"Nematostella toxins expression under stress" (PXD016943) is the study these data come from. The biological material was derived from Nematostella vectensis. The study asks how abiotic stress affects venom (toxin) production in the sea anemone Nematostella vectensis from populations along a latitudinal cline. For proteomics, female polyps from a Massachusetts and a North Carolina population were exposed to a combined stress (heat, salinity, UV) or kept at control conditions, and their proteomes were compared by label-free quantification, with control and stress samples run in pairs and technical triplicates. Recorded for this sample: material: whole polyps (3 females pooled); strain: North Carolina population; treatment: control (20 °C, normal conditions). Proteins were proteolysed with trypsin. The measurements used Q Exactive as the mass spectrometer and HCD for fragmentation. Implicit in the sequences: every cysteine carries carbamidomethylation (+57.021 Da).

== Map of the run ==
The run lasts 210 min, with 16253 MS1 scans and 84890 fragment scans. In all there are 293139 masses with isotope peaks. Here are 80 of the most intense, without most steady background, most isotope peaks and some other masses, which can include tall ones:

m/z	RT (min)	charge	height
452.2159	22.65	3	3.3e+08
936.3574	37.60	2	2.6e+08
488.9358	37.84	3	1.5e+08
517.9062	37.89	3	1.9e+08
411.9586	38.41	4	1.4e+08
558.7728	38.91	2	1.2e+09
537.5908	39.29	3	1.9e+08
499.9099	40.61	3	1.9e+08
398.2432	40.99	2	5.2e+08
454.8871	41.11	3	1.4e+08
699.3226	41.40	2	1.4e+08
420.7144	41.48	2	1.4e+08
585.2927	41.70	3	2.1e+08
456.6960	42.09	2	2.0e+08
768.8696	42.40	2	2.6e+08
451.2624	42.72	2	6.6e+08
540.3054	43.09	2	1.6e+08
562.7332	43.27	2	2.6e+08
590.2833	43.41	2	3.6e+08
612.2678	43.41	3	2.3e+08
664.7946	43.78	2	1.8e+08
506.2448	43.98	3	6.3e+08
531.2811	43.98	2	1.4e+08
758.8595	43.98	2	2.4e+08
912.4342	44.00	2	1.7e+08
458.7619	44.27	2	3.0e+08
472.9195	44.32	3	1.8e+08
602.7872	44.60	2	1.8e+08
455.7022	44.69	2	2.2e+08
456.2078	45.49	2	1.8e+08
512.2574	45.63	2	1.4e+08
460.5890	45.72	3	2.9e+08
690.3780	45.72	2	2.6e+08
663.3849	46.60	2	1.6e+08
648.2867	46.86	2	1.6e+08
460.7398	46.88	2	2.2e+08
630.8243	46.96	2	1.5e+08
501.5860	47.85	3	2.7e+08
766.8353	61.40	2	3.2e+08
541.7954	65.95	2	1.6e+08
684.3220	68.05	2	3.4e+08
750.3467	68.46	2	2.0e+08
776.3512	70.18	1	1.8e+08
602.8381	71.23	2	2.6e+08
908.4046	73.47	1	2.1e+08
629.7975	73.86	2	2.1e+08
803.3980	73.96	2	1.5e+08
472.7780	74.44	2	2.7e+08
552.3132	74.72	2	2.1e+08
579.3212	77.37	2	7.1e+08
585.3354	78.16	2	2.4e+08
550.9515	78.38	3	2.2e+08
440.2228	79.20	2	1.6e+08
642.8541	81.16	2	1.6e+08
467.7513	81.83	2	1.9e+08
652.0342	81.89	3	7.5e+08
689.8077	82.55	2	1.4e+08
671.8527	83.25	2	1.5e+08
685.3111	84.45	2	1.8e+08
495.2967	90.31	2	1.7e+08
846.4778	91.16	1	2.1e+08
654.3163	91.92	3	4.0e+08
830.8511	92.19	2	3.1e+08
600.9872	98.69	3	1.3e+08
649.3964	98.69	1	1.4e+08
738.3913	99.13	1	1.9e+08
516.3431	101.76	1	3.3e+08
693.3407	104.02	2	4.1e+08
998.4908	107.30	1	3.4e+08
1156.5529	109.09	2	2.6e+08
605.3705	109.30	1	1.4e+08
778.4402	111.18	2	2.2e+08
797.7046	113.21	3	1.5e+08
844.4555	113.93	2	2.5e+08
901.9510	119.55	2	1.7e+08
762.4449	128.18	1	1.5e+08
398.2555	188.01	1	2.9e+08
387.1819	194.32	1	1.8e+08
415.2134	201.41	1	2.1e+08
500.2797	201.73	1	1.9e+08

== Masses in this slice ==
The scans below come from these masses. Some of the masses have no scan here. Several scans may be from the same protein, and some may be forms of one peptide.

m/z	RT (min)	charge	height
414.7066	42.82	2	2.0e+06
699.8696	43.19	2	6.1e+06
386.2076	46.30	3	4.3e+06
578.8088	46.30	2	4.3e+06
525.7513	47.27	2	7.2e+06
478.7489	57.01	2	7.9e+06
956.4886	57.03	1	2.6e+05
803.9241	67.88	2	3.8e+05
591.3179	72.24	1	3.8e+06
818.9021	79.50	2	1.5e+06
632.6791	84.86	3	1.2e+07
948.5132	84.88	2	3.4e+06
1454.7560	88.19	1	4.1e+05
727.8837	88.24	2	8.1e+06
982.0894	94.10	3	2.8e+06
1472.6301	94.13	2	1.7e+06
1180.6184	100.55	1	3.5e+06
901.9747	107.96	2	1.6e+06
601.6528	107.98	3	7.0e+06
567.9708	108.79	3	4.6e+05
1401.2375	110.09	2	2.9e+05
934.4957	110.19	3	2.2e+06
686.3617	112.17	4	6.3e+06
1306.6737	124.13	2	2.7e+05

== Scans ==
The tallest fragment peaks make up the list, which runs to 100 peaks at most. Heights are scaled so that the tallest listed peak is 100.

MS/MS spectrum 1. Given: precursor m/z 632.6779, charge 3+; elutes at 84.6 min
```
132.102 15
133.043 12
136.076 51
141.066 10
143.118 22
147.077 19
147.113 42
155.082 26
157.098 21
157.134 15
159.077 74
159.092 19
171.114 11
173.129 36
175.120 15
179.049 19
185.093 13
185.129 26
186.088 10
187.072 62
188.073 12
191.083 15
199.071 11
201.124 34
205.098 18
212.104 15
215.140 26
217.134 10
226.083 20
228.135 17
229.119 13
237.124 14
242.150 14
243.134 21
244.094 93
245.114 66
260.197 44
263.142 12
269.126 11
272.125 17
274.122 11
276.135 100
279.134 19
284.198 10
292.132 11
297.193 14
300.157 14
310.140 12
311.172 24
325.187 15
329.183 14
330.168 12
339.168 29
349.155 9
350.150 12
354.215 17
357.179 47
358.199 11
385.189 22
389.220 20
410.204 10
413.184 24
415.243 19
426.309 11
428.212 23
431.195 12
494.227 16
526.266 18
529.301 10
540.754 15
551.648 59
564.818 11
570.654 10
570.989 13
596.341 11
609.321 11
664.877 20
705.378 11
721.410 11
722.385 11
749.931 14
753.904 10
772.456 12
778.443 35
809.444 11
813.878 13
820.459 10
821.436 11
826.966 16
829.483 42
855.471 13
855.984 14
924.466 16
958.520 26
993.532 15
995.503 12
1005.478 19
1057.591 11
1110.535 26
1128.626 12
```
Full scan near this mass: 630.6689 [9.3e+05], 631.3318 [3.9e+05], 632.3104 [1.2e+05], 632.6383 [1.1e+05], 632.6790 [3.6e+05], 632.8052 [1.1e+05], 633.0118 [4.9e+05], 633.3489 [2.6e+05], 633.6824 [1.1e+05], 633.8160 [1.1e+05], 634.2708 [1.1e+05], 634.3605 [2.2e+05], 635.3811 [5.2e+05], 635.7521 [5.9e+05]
Fragment annotation: 147.11: y1; 260.20: y2; 772.46: y7; 829.48: y8; 415.24: y8^2; 958.52: y9; 1057.59: y10; 529.30: y10^2; 1128.63: y11; 564.82: y11^2; 664.88: y13^2; 721.41: y14^2; 749.93: y15^2; 778.44: y16^2; 826.97: y17^2; 551.65: y17^3; 855.47: y18^2; 570.65: y18^3; 187.07: b2; 244.09: b3; 226.08: b3-H2O; 159.08: a2; 212.10: int(GPG); 228.14: int(GGL); 269.13: int(GPGG); 284.20: int(LAV); 300.16: int(AVE); 311.17: int(KAE-H2O); 325.19: int(PGGL); 329.18: int(KAE); 357.18: int(AVEG); 570.99: y18^3 13C
Leading candidate: DAGPGGLSLAVEGPSKAEIK, probability 99%
Protein: Calponin-homology (CH) domain-containing protein (NEMVEDRAFT_v1g239614, A7RNL3)

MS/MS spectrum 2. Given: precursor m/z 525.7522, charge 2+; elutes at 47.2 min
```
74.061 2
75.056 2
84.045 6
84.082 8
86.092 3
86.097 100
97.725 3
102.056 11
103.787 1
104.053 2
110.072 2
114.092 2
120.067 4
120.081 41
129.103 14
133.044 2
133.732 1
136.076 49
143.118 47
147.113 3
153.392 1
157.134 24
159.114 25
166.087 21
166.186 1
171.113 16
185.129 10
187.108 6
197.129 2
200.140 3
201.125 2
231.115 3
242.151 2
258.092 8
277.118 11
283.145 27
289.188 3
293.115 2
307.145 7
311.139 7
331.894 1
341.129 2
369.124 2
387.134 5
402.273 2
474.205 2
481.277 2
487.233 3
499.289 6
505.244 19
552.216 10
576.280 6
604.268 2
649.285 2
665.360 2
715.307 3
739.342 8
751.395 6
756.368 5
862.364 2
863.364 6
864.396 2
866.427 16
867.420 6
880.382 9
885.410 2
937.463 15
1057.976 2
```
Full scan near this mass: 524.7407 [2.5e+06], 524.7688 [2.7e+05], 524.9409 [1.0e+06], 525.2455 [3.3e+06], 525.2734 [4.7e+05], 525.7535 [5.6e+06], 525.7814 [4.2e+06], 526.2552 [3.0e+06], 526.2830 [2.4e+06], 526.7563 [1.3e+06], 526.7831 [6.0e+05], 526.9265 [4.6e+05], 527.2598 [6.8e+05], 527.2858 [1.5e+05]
Fragment annotation: 166.09: y1; 552.22: y4; 880.38: y7; 171.11: b2; 242.15: b3; 499.29: b5; 756.37: b7; 885.41: b8; 277.12: y2-H2O; 863.36: y7-NH3; 481.28: b5-H2O; 739.34: b7-NH3; 143.12: a2; 157.13: int(LA-CO); 185.13: int(LA); 200.14: int(AK); 258.09: int(PC); 369.12: int(EPC-H2O); 387.13: int(EPC); 84.05: immonium E-H2O; 84.08: immonium K-NH3; 86.10: immonium L/I; 102.06: immonium E; 120.08: immonium F; 133.04: immonium C(cam)
Leading candidate: GLAKEPCEF, probability 95%
Protein: Calponin-homology (CH) domain-containing protein (NEMVEDRAFT_v1g239614, A7RNL3)

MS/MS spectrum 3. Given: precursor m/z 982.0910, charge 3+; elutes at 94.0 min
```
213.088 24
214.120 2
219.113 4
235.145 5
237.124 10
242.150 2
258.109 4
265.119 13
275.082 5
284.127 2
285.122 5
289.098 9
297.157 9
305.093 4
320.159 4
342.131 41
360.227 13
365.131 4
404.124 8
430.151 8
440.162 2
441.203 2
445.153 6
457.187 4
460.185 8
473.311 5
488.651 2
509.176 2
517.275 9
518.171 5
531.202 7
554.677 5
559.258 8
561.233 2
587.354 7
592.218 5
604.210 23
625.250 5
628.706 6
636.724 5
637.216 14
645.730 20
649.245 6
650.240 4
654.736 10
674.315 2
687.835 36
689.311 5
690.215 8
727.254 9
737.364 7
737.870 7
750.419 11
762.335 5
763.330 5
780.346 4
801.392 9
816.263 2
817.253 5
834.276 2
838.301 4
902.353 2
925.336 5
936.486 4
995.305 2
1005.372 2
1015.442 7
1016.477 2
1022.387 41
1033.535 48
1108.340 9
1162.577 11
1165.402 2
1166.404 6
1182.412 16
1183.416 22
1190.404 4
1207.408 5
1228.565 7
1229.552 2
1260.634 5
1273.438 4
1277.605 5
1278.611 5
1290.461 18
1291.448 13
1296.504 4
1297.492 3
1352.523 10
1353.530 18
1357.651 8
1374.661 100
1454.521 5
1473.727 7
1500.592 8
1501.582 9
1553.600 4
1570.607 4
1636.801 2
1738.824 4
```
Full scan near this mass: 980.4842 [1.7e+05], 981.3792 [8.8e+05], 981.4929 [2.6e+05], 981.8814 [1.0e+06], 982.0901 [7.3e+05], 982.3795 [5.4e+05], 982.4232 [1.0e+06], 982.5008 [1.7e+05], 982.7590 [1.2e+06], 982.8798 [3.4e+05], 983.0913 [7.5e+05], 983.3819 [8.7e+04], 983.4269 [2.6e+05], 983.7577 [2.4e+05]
Fragment annotation: 360.23: y3; 473.31: y4; 587.35: y5; 750.42: y6; 936.49: y8; 1033.54: y9; 517.28: y9^2; 1162.58: y10; 1277.61: y11; 1374.66: y12; 687.84: y12^2; 1473.73: y13; 737.36: y13^2; 1636.80: y14; 289.10: b2; 404.12: b3; 518.17: b4; 690.22: b6; 834.28: b8; 1108.34: b10; 1207.41: b11; 1570.61: b14; 1357.65: y12-NH3; 816.26: b8-H2O; 817.25: b8-NH3; 1190.40: b11-NH3; 1290.46: b12-H2O; 1291.45: b12-NH3; 1454.52: b13-NH3; 213.09: int(PD); 214.12: int(NV); 237.12: int(TY-CO); 265.12: int(TY); 275.08: int(CN); 284.13: int(EPG); 305.09: int(GSC); 342.13: int(PDE); 441.20: int(VPDE); 561.23: int(PGEYN); 625.25: int(PDEPGE); 674.32: int(PGEYNI); 737.87: y13^2 13C; 1278.61: y11 13C
Leading candidate: CQDNGDGSCNVTYVPDEPGEYNINVK, probability 99%
Protein: Calponin-homology (CH) domain-containing protein (NEMVEDRAFT_v1g239614, A7RNL3)

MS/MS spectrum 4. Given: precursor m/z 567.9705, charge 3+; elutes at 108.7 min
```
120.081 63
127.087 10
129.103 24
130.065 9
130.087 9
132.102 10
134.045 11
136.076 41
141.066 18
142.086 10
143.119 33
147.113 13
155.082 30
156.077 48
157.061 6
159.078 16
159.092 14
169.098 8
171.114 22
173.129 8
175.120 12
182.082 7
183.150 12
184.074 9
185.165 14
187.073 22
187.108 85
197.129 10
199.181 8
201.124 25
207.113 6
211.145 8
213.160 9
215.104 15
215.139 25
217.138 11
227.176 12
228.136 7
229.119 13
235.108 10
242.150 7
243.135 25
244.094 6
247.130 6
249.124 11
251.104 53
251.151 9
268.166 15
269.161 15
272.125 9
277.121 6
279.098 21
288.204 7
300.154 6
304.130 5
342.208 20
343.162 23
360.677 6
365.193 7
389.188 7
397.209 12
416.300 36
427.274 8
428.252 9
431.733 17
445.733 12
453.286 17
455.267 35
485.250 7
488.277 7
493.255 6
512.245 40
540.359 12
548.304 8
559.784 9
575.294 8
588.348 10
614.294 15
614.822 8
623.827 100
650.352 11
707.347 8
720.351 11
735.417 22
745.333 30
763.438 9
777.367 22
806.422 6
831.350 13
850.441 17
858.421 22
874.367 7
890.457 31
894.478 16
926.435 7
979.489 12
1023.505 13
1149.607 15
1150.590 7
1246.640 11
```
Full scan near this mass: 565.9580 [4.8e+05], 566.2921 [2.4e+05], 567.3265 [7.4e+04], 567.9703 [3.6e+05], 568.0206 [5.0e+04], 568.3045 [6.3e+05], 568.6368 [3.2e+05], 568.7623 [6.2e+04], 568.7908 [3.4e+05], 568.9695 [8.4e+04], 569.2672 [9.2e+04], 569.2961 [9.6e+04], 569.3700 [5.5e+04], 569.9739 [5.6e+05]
Fragment annotation: 147.11: y1; 416.30: y3; 588.35: y5; 735.42: y6; 850.44: y7; 979.49: y8; 1149.61: y10; 575.29: y10^2; 1246.64: y11; 623.83: y11^2; 187.07: b2; 343.16: b4; 129.10: y1-H2O; 130.09: y1-NH3; 614.82: y11-H2O^2; 159.08: a2; 268.17: int(GIP); 272.13: int(DVG); 300.15: int(GLE); 397.21: int(PGLE); 120.08: immonium F
Leading candidate: ADVGIPGLEDFGDLRK, probability 99%
Protein: Calponin-homology (CH) domain-containing protein (NEMVEDRAFT_v1g239614, A7RNL3)

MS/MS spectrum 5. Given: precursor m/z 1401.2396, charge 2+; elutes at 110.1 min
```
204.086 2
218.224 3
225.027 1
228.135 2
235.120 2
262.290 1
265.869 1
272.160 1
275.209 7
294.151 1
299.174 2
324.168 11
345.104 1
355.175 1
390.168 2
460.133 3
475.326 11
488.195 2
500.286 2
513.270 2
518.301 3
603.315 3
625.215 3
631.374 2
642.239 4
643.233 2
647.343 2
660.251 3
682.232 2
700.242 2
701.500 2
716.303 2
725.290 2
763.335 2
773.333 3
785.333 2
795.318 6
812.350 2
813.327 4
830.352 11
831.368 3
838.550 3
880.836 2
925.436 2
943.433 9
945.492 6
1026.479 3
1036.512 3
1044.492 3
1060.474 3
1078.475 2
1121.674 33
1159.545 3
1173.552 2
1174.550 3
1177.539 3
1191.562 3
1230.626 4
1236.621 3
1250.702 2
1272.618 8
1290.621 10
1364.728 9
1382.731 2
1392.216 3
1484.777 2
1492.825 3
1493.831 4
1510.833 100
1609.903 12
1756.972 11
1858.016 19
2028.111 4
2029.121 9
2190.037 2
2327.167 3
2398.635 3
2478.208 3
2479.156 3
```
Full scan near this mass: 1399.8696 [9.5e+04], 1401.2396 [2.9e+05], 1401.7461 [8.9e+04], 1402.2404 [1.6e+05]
Fragment annotation: 275.21: y2; 475.33: y4; 701.50: y6; 838.55: y7; 1121.67: y10; 1250.70: y11; 1510.83: y13; 1609.90: y14; 1756.97: y15; 1858.02: y16; 2028.11: y18; 228.14: b2; 660.25: b6; 773.33: b7; 830.35: b8; 943.43: b9; 1044.49: b10; 1191.56: b11; 1290.62: b12; 1492.83: y13-H2O; 642.24: b6-H2O; 812.35: b8-H2O; 813.33: b8-NH3; 925.44: b9-H2O; 1026.48: b10-H2O; 1173.55: b11-H2O; 1272.62: b12-H2O; 1392.22: prec-NH3^2; 272.16: int(GIT); 345.10: int(NDD); 390.17: int(PYE); 460.13: int(NDDD); 1174.55: b11-H2O 13C; 1493.83: y13-H2O 13C; 2029.12: y18 13C
Leading candidate: INDDDSLGITFVPYEPGEHLISIKK with an M+1 precursor, probability 99%
Protein: Calponin-homology (CH) domain-containing protein (NEMVEDRAFT_v1g239614, A7RNL3)

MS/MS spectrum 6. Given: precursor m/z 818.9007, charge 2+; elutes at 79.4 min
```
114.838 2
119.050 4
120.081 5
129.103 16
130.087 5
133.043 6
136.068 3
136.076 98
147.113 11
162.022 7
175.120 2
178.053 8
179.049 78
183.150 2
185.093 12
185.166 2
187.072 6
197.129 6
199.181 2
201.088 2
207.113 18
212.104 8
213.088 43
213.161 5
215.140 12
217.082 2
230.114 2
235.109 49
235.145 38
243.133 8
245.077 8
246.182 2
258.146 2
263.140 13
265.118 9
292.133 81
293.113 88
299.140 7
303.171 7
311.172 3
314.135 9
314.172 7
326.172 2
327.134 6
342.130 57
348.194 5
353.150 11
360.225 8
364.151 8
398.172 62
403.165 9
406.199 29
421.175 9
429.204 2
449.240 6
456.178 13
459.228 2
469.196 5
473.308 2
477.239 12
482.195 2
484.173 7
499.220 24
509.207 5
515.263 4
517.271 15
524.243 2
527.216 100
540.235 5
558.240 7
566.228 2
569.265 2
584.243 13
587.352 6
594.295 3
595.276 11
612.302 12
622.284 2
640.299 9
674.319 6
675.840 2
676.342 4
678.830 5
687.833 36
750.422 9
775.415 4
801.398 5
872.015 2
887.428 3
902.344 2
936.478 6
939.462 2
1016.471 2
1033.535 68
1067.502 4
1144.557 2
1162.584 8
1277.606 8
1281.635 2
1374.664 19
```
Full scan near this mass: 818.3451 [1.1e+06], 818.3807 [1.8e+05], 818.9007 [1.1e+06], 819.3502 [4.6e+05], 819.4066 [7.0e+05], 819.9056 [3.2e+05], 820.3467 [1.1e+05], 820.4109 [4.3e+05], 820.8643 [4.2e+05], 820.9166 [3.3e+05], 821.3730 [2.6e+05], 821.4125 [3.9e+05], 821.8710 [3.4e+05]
Relative to scan 3, the neutral mass is about 1307.46 Da lighter. Recurring here: scan 3's y6, y8, y9, y9^2, y10, y11, y12 and y12^2. Shifted by that mass: that scan's b14 to 263.14 (b2 here).
Fragment annotation: 147.11: y1; 246.18: y2; 360.23: y3; 473.31: y4; 587.35: y5; 750.42: y6; 936.48: y8; 1033.54: y9; 517.27: y9^2; 1162.58: y10; 1277.61: y11; 1374.66: y12; 687.83: y12^2; 263.14: b2; 129.10: y1-H2O; 130.09: y1-NH3; 1144.56: y10-H2O; 678.83: y12-H2O^2; 235.15: a2; 342.13: int(PDE); 674.32: int(PGEYNI); 136.08: immonium Y
Leading candidate: YVPDEPGEYNINVK, probability 99%
Protein: Calponin-homology (CH) domain-containing protein (NEMVEDRAFT_v1g239614, A7RNL3)

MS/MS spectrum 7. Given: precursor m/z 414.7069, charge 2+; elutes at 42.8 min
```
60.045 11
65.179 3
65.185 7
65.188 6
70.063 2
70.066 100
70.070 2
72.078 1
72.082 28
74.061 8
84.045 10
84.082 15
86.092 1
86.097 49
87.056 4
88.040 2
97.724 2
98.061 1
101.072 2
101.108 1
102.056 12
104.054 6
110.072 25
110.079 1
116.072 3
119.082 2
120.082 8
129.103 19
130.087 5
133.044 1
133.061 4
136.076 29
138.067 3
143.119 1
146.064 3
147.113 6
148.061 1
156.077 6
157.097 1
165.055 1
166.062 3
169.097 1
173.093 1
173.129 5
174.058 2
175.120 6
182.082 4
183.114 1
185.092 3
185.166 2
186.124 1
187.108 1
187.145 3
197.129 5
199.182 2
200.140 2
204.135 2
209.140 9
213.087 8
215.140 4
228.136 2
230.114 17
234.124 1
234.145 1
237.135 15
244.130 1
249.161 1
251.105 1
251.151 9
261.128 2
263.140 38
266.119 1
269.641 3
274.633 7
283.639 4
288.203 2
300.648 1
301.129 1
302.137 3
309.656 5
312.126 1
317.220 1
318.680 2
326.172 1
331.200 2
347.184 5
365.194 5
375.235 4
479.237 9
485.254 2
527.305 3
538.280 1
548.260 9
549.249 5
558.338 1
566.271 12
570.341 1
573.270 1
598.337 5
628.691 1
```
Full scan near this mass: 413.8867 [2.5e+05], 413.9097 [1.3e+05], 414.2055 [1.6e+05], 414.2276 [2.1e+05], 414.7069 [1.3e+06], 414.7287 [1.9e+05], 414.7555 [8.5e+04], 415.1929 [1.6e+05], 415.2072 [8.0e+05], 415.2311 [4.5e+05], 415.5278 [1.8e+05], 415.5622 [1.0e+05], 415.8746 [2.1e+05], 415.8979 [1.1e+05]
Fragment annotation: 263.14: y2; 237.14: b2; 365.19: b3; 479.24: b4; 566.27: b5; 283.64: b5^2; 347.18: b3-H2O; 548.26: b5-H2O; 274.63: b5-H2O^2; 209.14: a2; 157.10: int(SP-CO); 185.09: int(SP); 200.14: int(VQ-CO); 228.14: int(VQ); 60.05: immonium S; 70.07: immonium P; 72.08: immonium V; 84.05: immonium Q-NH3; 87.06: immonium N; 101.07: immonium Q; 110.07: immonium H; 120.08: immonium F
Leading candidate: HVQNSPF, probability 60%; alternatively anything else, probability 40%
Protein: Calponin-homology (CH) domain-containing protein (NEMVEDRAFT_v1g239614, A7RNL3), if the peptide is right

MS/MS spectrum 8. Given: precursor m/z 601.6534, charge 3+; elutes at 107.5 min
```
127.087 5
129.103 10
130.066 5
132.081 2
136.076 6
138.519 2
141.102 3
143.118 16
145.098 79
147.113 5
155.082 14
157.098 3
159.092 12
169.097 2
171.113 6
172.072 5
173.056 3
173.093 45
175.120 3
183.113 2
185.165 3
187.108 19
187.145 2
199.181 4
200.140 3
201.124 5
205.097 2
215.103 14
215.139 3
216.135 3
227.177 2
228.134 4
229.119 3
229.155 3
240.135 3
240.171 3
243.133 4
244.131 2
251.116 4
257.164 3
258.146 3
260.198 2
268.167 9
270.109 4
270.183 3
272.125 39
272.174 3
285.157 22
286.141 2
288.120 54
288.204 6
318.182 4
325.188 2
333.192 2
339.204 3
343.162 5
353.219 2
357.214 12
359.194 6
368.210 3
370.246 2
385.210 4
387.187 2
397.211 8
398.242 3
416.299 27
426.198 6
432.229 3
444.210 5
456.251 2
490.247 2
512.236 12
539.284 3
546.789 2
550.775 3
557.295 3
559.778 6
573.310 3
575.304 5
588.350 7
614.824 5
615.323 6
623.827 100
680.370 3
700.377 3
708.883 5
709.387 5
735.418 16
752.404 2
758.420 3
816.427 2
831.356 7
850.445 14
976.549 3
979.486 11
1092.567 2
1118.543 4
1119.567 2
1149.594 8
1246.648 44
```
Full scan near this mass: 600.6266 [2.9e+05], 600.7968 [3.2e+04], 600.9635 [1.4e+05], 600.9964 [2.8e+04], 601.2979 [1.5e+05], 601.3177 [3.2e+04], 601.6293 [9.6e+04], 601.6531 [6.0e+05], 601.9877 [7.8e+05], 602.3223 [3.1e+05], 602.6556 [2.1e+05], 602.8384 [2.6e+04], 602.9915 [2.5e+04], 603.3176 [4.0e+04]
Relative to scan 4, this peptide measures about 101.05 Da heavier. Shared peaks include that scan's y5, y6, y7, y8, y10, y10^2, y11 and y11^2. Moved by the same mass: scan 4's b2 to 288.12 (b3 here), b4 to 444.21 (b5 here).
Fragment annotation: 147.11: y1; 416.30: y3; 588.35: y5; 735.42: y6; 368.21: y6^2; 850.45: y7; 979.49: y8; 490.25: y8^2; 1092.57: y9; 546.79: y9^2; 1149.59: y10; 575.30: y10^2; 1246.65: y11; 623.83: y11^2; 680.37: y12^2; 708.88: y13^2; 758.42: y14^2; 173.09: b2; 288.12: b3; 387.19: b4; 444.21: b5; 557.30: b6; 129.10: y1-H2O; 200.14: y3-NH3^2; 257.16: y4-H2O^2; 614.82: y11-H2O^2; 155.08: b2-H2O; 270.11: b3-H2O; 426.20: b5-H2O; 539.28: b6-H2O; 145.10: a2; 359.19: a4; 143.12: int(GI-CO); 157.10: int(VG); 171.11: int(GI); 173.06: int(GD); 187.11: int(DV-CO); 201.12: int(DL-CO); 205.10: int(FG); 215.10: int(DV); 215.14: int(LE-CO); 229.12: int(DL); 243.13: int(LE); 268.17: int(GIP); 270.18: int(VGI); 272.13: int(DVG); 286.14: int(ADV); 325.19: int(GIPG); 343.16: int(ADVG); 385.21: int(DVGI); 397.21: int(PGLE); 512.24: int(PGLED); 615.32: y11-H2O^2 13C; 709.39: y13^2 13C
Leading candidate: TADVGIPGLEDFGDLRK, probability 99%
Protein: Calponin-homology (CH) domain-containing protein (NEMVEDRAFT_v1g239614, A7RNL3)

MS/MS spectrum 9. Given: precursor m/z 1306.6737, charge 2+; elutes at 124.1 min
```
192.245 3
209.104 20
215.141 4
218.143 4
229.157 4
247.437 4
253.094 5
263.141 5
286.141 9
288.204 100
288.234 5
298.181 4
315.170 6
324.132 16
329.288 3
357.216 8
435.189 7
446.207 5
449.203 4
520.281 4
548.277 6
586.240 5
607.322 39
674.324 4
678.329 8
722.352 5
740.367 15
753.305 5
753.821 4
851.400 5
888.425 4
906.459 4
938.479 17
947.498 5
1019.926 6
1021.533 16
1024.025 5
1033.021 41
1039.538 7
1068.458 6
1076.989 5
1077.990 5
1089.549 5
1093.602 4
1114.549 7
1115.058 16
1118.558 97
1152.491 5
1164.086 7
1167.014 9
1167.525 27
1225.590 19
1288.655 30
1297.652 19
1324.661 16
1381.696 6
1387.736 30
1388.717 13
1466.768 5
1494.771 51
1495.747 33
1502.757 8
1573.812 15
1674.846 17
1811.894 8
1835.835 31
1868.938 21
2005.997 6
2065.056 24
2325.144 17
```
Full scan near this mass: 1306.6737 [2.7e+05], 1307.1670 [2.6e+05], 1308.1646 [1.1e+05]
Fragment annotation: 288.20: y2; 607.32: y5; 722.35: y6; 851.40: y7; 1118.56: y10; 1288.66: y12; 1387.74: y13; 1502.76: y14; 1573.81: y15; 1674.85: y16; 1811.89: y17; 906.46: y17^2; 1868.94: y18; 2065.06: y20; 1033.02: y20^2; 1114.55: y21^2; 1164.09: y22^2; 286.14: b3; 548.28: b5; 938.48: b9; 1039.54: b10; 1225.59: b12; 1324.66: b13; 1381.70: b14; 1494.77: b15; 2006.00: b20; 2325.14: b23; 1024.03: y20-H2O^2; 1021.53: b10-H2O; 520.28: a5; 1466.77: a15; 1297.65: prec-H2O^2; 263.14: int(VY); 435.19: int(GDVY); 1115.06: y21^2 13C
Leading candidate: IGDVYPVGHTADVGIPGLEDFGDLR, probability 90%
Protein: Calponin-homology (CH) domain-containing protein (NEMVEDRAFT_v1g239614, A7RNL3)

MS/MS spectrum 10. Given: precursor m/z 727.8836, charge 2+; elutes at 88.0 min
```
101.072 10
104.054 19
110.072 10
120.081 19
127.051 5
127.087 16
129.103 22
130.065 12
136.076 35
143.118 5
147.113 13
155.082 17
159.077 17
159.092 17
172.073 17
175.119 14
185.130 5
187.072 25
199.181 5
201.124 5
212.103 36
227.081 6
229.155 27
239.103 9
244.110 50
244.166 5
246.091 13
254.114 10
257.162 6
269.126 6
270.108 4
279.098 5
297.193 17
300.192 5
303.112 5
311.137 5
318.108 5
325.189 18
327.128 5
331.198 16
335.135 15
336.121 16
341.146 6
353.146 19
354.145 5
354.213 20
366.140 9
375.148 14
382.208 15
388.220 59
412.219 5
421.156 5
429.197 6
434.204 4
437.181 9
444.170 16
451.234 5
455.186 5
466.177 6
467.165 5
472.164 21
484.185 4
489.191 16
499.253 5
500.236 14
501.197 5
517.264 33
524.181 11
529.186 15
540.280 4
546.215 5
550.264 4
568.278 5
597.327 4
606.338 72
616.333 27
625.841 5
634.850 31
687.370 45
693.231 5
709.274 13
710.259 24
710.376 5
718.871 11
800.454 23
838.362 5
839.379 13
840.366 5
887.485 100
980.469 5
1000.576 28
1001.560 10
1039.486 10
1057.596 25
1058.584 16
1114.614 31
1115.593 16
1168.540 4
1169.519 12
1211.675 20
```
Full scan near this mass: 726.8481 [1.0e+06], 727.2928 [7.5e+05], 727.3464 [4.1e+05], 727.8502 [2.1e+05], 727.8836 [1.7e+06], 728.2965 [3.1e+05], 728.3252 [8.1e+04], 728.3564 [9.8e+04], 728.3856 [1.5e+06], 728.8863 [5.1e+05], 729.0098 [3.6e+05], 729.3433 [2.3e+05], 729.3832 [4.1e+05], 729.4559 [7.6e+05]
Against scan 1, this peptide measures about 441.26 Da lighter. Shared peaks include scan 1's b2 and y1. Shifted by that mass: that scan's y7 to 331.20 (y3 here), y8 to 388.22 (y4 here), y9 to 517.26 (y5 here), y10 to 616.33 (y6 here), y11 to 687.37 (y7 here).
Fragment annotation: 147.11: y1; 331.20: y3; 388.22: y4; 517.26: y5; 616.33: y6; 687.37: y7; 800.45: y8; 887.49: y9; 1000.58: y10; 1057.60: y11; 1114.61: y12; 1211.68: y13; 606.34: y13^2; 634.85: y14^2; 187.07: b2; 341.15: b4; 455.19: b6; 568.28: b7; 129.10: y1-H2O; 499.25: y5-H2O; 500.24: y5-NH3; 597.33: y13-H2O^2; 625.84: y14-H2O^2; 437.18: b6-H2O; 550.26: b7-H2O; 159.08: a2; 540.28: a7; 718.87: prec-H2O^2; 127.09: int(GP-CO); 155.08: int(GP); 185.13: int(LA); 201.12: int(LS); 212.10: int(GPG); 269.13: int(GPGG); 325.19: int(PGGL); 412.22: int(PGGLS)
Leading candidate: DAGPGGLSLAVEGPSK, probability 99%
Protein: Calponin-homology (CH) domain-containing protein (NEMVEDRAFT_v1g239614, A7RNL3)

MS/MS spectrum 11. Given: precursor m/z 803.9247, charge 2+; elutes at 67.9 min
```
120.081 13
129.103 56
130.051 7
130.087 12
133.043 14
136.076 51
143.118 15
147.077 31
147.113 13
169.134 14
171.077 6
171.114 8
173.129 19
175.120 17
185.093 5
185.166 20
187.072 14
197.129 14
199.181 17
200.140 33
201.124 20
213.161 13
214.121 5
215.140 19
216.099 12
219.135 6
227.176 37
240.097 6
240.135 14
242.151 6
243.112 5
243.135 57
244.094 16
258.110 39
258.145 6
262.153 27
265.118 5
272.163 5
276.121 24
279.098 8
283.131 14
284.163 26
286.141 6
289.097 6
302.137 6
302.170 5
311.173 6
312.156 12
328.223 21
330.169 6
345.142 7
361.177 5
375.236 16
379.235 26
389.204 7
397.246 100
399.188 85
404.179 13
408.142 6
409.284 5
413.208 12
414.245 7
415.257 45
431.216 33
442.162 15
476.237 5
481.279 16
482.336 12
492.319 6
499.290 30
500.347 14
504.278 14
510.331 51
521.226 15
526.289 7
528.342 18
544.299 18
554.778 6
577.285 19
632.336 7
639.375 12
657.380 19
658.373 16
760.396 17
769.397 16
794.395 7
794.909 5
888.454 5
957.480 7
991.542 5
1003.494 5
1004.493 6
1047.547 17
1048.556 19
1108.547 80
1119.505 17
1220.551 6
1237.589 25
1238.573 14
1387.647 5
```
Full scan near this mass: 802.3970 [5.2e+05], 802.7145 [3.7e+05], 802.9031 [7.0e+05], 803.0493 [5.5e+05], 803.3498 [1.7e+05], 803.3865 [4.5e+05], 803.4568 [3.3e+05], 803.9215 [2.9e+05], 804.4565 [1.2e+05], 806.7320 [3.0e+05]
Compared with scan 2, this peptide measures about 556.35 Da heavier. Shared peaks include scan 2's b2, b3 and b5. Moved by the same mass: scan 2's y4 to 1108.55 (y9 here).
Fragment annotation: 175.12: y1; 375.24: y3; 1108.55: y9; 554.78: y9^2; 1237.59: y10; 171.11: b2; 242.15: b3; 499.29: b5; 481.28: b5-H2O; 143.12: a2; 794.91: prec-H2O^2; 120.08: immonium F; 133.04: immonium C(cam)
Leading candidate: GLAKEPCEFTVVTR, probability 90%
Protein: Calponin-homology (CH) domain-containing protein (NEMVEDRAFT_v1g239614, A7RNL3)

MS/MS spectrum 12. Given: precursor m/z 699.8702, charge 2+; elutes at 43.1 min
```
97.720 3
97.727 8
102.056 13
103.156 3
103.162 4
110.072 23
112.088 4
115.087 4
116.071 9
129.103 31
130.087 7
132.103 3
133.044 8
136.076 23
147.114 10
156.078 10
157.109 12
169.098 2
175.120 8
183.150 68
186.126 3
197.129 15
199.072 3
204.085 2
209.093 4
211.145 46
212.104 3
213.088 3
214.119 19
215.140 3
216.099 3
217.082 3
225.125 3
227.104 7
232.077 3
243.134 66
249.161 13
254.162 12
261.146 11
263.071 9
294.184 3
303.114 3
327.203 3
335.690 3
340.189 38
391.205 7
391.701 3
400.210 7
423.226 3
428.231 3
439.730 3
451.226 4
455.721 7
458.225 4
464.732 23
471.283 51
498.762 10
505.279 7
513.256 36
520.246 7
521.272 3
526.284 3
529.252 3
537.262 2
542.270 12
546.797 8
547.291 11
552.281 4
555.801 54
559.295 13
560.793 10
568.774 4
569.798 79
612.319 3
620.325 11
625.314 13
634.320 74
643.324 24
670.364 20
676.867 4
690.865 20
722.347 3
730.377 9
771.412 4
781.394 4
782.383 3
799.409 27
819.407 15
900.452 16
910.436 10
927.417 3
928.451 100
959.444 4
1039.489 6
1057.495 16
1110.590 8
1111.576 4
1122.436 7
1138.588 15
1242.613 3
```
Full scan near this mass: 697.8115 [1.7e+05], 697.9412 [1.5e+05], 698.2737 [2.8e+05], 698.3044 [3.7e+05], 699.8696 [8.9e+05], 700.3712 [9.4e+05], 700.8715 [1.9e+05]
Fragment annotation: 132.10: y1; 261.15: y2; 471.28: y4; 254.16: b2; 428.23: b4; 542.27: b5; 670.36: b6; 335.69: b6^2; 799.41: b7; 400.21: b7^2; 928.45: b8; 464.73: b8^2; 513.26: b9^2; 1138.59: b10; 569.80: b10^2; 634.32: b11^2; 243.13: y2-H2O; 781.39: b7-H2O; 782.38: b7-NH3; 391.21: b7-H2O^2; 910.44: b8-H2O; 455.72: b8-H2O^2; 560.79: b10-H2O^2; 625.31: b11-H2O^2; 771.41: a7; 900.45: a8; 1110.59: a10; 690.87: prec-H2O^2; 183.15: int(PI-CO); 209.09: int(EP-H2O); 211.15: int(PI); 227.10: int(EP); 340.19: int(EPI); 102.06: immonium E; 112.09: immonium R-NH3
Leading candidate: RPSSNKEEPIEI, probability 99%
Protein: Calponin-homology (CH) domain-containing protein (NEMVEDRAFT_v1g239614, A7RNL3)

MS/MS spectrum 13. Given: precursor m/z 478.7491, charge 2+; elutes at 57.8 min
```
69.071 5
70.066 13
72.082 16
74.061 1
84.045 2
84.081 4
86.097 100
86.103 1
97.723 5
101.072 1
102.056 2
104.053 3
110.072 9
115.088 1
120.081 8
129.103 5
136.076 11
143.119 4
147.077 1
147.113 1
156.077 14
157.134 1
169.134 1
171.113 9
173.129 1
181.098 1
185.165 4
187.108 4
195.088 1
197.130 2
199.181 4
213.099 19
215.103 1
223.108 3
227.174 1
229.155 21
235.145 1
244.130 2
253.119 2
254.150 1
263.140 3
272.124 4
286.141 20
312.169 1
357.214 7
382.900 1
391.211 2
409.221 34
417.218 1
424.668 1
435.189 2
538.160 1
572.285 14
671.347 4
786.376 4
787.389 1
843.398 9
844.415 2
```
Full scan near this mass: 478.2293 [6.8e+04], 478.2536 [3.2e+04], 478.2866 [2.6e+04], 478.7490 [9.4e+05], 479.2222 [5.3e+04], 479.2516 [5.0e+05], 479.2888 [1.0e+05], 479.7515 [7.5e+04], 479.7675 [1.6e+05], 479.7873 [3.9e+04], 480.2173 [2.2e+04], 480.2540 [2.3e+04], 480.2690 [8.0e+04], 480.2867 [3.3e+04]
Fragment annotation: 156.08: y1; 213.10: y2; 312.17: y3; 409.22: y4; 572.29: y5; 671.35: y6; 786.38: y7; 843.40: y8; 171.11: b2; 286.14: b3; 195.09: y2-H2O; 391.21: y4-H2O; 143.12: a2; 169.13: int(PV-CO); 187.11: int(DV-CO); 197.13: int(PV); 215.10: int(DV); 235.15: int(VY-CO); 254.15: int(PVG); 263.14: int(VY); 272.12: int(GDV); 417.22: int(YPVG); 435.19: int(GDVY); 70.07: immonium P; 72.08: immonium V; 86.10: immonium L/I; 110.07: immonium H; 136.08: immonium Y
Leading candidate: IGDVYPVGH, probability 99%
Protein: Calponin-homology (CH) domain-containing protein (NEMVEDRAFT_v1g239614, A7RNL3)

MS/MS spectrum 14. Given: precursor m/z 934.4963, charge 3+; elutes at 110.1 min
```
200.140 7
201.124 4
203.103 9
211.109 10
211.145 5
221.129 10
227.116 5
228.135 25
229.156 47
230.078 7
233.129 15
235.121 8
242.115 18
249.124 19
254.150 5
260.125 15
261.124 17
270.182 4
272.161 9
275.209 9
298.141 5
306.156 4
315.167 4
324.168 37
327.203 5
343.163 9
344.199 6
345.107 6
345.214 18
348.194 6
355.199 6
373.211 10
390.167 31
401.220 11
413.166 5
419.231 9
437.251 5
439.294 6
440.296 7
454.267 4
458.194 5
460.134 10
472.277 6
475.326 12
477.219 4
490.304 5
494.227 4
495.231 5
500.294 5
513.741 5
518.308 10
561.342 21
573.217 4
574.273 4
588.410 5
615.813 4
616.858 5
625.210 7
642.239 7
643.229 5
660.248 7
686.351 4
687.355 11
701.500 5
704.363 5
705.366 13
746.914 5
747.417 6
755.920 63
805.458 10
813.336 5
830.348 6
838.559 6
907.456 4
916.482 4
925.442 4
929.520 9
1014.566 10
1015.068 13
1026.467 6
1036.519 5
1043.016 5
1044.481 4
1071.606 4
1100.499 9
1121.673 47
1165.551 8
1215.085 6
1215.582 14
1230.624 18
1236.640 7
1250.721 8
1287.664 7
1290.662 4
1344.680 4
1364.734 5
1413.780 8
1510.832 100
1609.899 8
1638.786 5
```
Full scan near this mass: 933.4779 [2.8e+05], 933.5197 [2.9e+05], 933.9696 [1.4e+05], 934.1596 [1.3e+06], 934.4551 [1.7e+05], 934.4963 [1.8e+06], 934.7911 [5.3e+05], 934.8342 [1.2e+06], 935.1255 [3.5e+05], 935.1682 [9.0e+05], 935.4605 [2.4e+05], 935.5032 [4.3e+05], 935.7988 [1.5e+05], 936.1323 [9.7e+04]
Fragment annotation: 275.21: y2; 475.33: y4; 588.41: y5; 701.50: y6; 838.56: y7; 1121.67: y10; 561.34: y10^2; 1250.72: y11; 1413.78: y12; 1510.83: y13; 755.92: y13^2; 1609.90: y14; 805.46: y14^2; 929.52: y16^2; 1014.57: y18^2; 228.14: b2; 343.16: b3; 458.19: b4; 573.22: b5; 660.25: b6; 830.35: b8; 1044.48: b10; 616.86: y11-H2O^2; 746.91: y13-H2O^2; 211.11: b2-NH3; 642.24: b6-H2O; 643.23: b6-NH3; 813.34: b8-NH3; 1026.47: b10-H2O; 200.14: a2; 315.17: a3; 201.12: int(SL); 221.13: int(TF-CO); 230.08: int(ND); 233.13: int(PY-CO); 249.12: int(TF); 254.15: int(GIT-H2O); 261.12: int(PY); 272.16: int(GIT); 344.20: int(FVP); 345.11: int(NDD); 348.19: int(TFV); 390.17: int(PYE); 413.17: int(EPGE); 419.23: int(GITF); 460.13: int(NDDD); 747.42: y13-H2O^2 13C; 1015.07: y18^2 13C
Leading candidate: INDDDSLGITFVPYEPGEHLISIKK with an M+1 precursor, probability 99%
Protein: Calponin-homology (CH) domain-containing protein (NEMVEDRAFT_v1g239614, A7RNL3)

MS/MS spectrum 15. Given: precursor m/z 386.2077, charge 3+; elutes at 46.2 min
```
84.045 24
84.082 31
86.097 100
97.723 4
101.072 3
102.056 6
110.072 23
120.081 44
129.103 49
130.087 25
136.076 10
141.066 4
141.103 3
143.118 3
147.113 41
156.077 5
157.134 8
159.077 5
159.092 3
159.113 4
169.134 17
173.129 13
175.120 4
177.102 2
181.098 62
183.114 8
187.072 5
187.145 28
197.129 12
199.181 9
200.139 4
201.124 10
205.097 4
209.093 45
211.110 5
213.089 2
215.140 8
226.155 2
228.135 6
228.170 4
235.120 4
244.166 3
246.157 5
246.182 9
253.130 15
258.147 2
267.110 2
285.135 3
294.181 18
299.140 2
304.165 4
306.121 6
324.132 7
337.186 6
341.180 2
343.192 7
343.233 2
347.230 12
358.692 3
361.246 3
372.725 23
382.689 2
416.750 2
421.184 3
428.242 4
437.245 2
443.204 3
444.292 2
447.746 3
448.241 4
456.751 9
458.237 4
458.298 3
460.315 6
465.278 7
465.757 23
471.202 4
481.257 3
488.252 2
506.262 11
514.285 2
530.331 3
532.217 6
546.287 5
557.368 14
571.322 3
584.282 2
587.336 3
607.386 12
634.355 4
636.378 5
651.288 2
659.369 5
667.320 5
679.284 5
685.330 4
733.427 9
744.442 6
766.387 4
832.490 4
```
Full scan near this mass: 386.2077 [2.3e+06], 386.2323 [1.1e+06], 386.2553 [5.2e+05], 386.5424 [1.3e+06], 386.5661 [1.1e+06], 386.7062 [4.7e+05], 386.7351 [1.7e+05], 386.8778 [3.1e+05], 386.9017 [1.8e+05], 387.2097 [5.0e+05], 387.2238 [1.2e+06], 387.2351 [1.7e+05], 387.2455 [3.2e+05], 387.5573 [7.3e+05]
Fragment annotation: 147.11: y1; 246.18: y2; 347.23: y3; 460.32: y4; 607.39: y5; 744.44: y6; 372.73: y6^2; 437.25: y7^2; 465.76: y8^2; 514.29: y9^2; 343.19: y9^3; 129.10: y1-H2O; 130.09: y1-NH3; 228.17: y2-H2O; 428.24: y7-H2O^2; 456.75: y8-H2O^2; 209.09: b2-H2O; 532.22: b5-H2O; 679.28: b6-H2O; 102.06: a1; 159.08: int(GE-CO); 173.13: int(TV-CO); 183.11: int(TV-H2O); 187.07: int(GE); 187.15: int(LT-CO); 197.13: int(LT-H2O); 201.12: int(TV); 215.14: int(LT); 267.11: int(EH); 285.14: int(HF); 306.12: int(GEH-H2O); 324.13: int(GEH); 421.18: int(PGEH); 471.20: int(GEHF); 84.05: immonium E-H2O; 84.08: immonium K-NH3; 86.10: immonium L/I; 110.07: immonium H; 120.08: immonium F
Leading candidate: EPGEHFLTVK, probability 99%
Protein: Calponin-homology (CH) domain-containing protein (NEMVEDRAFT_v1g239614, A7RNL3)

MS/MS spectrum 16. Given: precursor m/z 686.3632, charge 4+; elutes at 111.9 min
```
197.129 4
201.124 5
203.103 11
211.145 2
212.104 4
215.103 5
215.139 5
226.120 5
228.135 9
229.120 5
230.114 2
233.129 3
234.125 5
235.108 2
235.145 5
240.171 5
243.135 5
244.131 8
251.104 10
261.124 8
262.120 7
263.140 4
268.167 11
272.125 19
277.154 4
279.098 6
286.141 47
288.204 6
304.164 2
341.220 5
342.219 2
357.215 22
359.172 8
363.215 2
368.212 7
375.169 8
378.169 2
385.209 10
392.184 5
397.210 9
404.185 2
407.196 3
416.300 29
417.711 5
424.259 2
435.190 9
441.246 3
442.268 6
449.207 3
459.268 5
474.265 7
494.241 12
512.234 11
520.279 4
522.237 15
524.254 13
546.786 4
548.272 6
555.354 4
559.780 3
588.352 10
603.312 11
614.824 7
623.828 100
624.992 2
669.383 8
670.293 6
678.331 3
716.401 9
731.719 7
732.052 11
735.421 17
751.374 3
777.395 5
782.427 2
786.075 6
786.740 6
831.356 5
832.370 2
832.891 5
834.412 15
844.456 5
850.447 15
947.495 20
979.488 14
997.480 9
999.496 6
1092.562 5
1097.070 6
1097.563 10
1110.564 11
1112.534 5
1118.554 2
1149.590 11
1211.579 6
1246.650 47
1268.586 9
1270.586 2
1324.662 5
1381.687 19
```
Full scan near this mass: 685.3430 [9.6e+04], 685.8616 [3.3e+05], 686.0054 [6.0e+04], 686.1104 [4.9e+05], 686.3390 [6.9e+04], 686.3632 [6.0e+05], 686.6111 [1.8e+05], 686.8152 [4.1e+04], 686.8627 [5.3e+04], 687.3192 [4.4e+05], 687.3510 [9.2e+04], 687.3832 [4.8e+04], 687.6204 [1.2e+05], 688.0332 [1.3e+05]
Fragment annotation: 416.30: y3; 588.35: y5; 735.42: y6; 368.21: y6^2; 850.45: y7; 979.49: y8; 1092.56: y9; 546.79: y9^2; 1149.59: y10; 1246.65: y11; 623.83: y11^2; 1097.07: y21^2; 731.72: y21^3; 786.08: y22^3; 286.14: b3; 385.21: b4; 548.27: b5; 1110.56: b11; 1324.66: b13; 1381.69: b14; 614.82: y11-H2O^2; 357.22: a4; 520.28: a5; 197.13: int(PV); 201.12: int(DL-CO); 211.15: int(IP); 215.10: int(DV); 215.14: int(LE-CO); 229.12: int(DL); 233.13: int(YP-CO); 235.15: int(VY-CO); 243.14: int(LE); 261.12: int(YP); 263.14: int(VY); 268.17: int(GIP); 272.13: int(GDV); 378.17: int(DVY); 397.21: int(PGLE); 435.19: int(GDVY); 512.23: int(PGLED); 732.05: y21^3 13C; 1097.56: y21^2 13C
Leading candidate: IGDVYPVGHTADVGIPGLEDFGDLRK with an M+2 precursor, probability 99%
Protein: Calponin-homology (CH) domain-containing protein (NEMVEDRAFT_v1g239614, A7RNL3)

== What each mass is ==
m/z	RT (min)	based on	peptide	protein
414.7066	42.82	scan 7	HVQNSPF (uncertain)	Calponin-homology (CH) domain-containing protein (A7RNL3), if the peptide is right
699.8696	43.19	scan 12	RPSSNKEEPIEI	Calponin-homology (CH) domain-containing protein (A7RNL3)
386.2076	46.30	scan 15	EPGEHFLTVK	Calponin-homology (CH) domain-containing protein (A7RNL3)
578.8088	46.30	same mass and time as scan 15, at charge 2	EPGEHFLTVK	Calponin-homology (CH) domain-containing protein (A7RNL3)
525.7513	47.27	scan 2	GLAKEPCEF	Calponin-homology (CH) domain-containing protein (A7RNL3)
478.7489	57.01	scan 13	IGDVYPVGH	Calponin-homology (CH) domain-containing protein (A7RNL3)
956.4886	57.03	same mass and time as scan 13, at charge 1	IGDVYPVGH	Calponin-homology (CH) domain-containing protein (A7RNL3)
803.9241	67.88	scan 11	GLAKEPCEFTVVTR	Calponin-homology (CH) domain-containing protein (A7RNL3)
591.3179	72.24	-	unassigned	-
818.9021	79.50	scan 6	YVPDEPGEYNINVK	Calponin-homology (CH) domain-containing protein (A7RNL3)
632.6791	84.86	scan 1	DAGPGGLSLAVEGPSKAEIK	Calponin-homology (CH) domain-containing protein (A7RNL3)
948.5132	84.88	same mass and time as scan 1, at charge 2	DAGPGGLSLAVEGPSKAEIK	Calponin-homology (CH) domain-containing protein (A7RNL3)
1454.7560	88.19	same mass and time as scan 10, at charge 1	DAGPGGLSLAVEGPSK	Calponin-homology (CH) domain-containing protein (A7RNL3)
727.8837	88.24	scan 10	DAGPGGLSLAVEGPSK	Calponin-homology (CH) domain-containing protein (A7RNL3)
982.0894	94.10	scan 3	CQDNGDGSCNVTYVPDEPGEYNINVK	Calponin-homology (CH) domain-containing protein (A7RNL3)
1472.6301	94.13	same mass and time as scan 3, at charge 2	CQDNGDGSCNVTYVPDEPGEYNINVK	Calponin-homology (CH) domain-containing protein (A7RNL3)
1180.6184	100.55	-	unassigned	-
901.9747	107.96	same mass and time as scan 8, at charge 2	TADVGIPGLEDFGDLRK	Calponin-homology (CH) domain-containing protein (A7RNL3)
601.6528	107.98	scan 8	TADVGIPGLEDFGDLRK	Calponin-homology (CH) domain-containing protein (A7RNL3)
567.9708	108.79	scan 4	ADVGIPGLEDFGDLRK	Calponin-homology (CH) domain-containing protein (A7RNL3)
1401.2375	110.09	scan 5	INDDDSLGITFVPYEPGEHLISIKK with an M+1 precursor	Calponin-homology (CH) domain-containing protein (A7RNL3)
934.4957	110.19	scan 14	INDDDSLGITFVPYEPGEHLISIKK with an M+1 precursor	Calponin-homology (CH) domain-containing protein (A7RNL3)
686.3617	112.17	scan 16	IGDVYPVGHTADVGIPGLEDFGDLRK with an M+2 precursor	Calponin-homology (CH) domain-containing protein (A7RNL3)
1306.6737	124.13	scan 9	IGDVYPVGHTADVGIPGLEDFGDLR	Calponin-homology (CH) domain-containing protein (A7RNL3)

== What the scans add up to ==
- Scans 1, 2, 3, 4, 5, 6, 8, 9, 10, 11, 12, 13, 14, 15 and 16: 14 peptides of Calponin-homology (CH) domain-containing protein (NEMVEDRAFT_v1g239614, A7RNL3). These scans cover residues 2074-2133, 2190-2201, 2203-2227, 2246-2271 and 2305-2314 of its 3367 residues. Scan 7 may belong here too.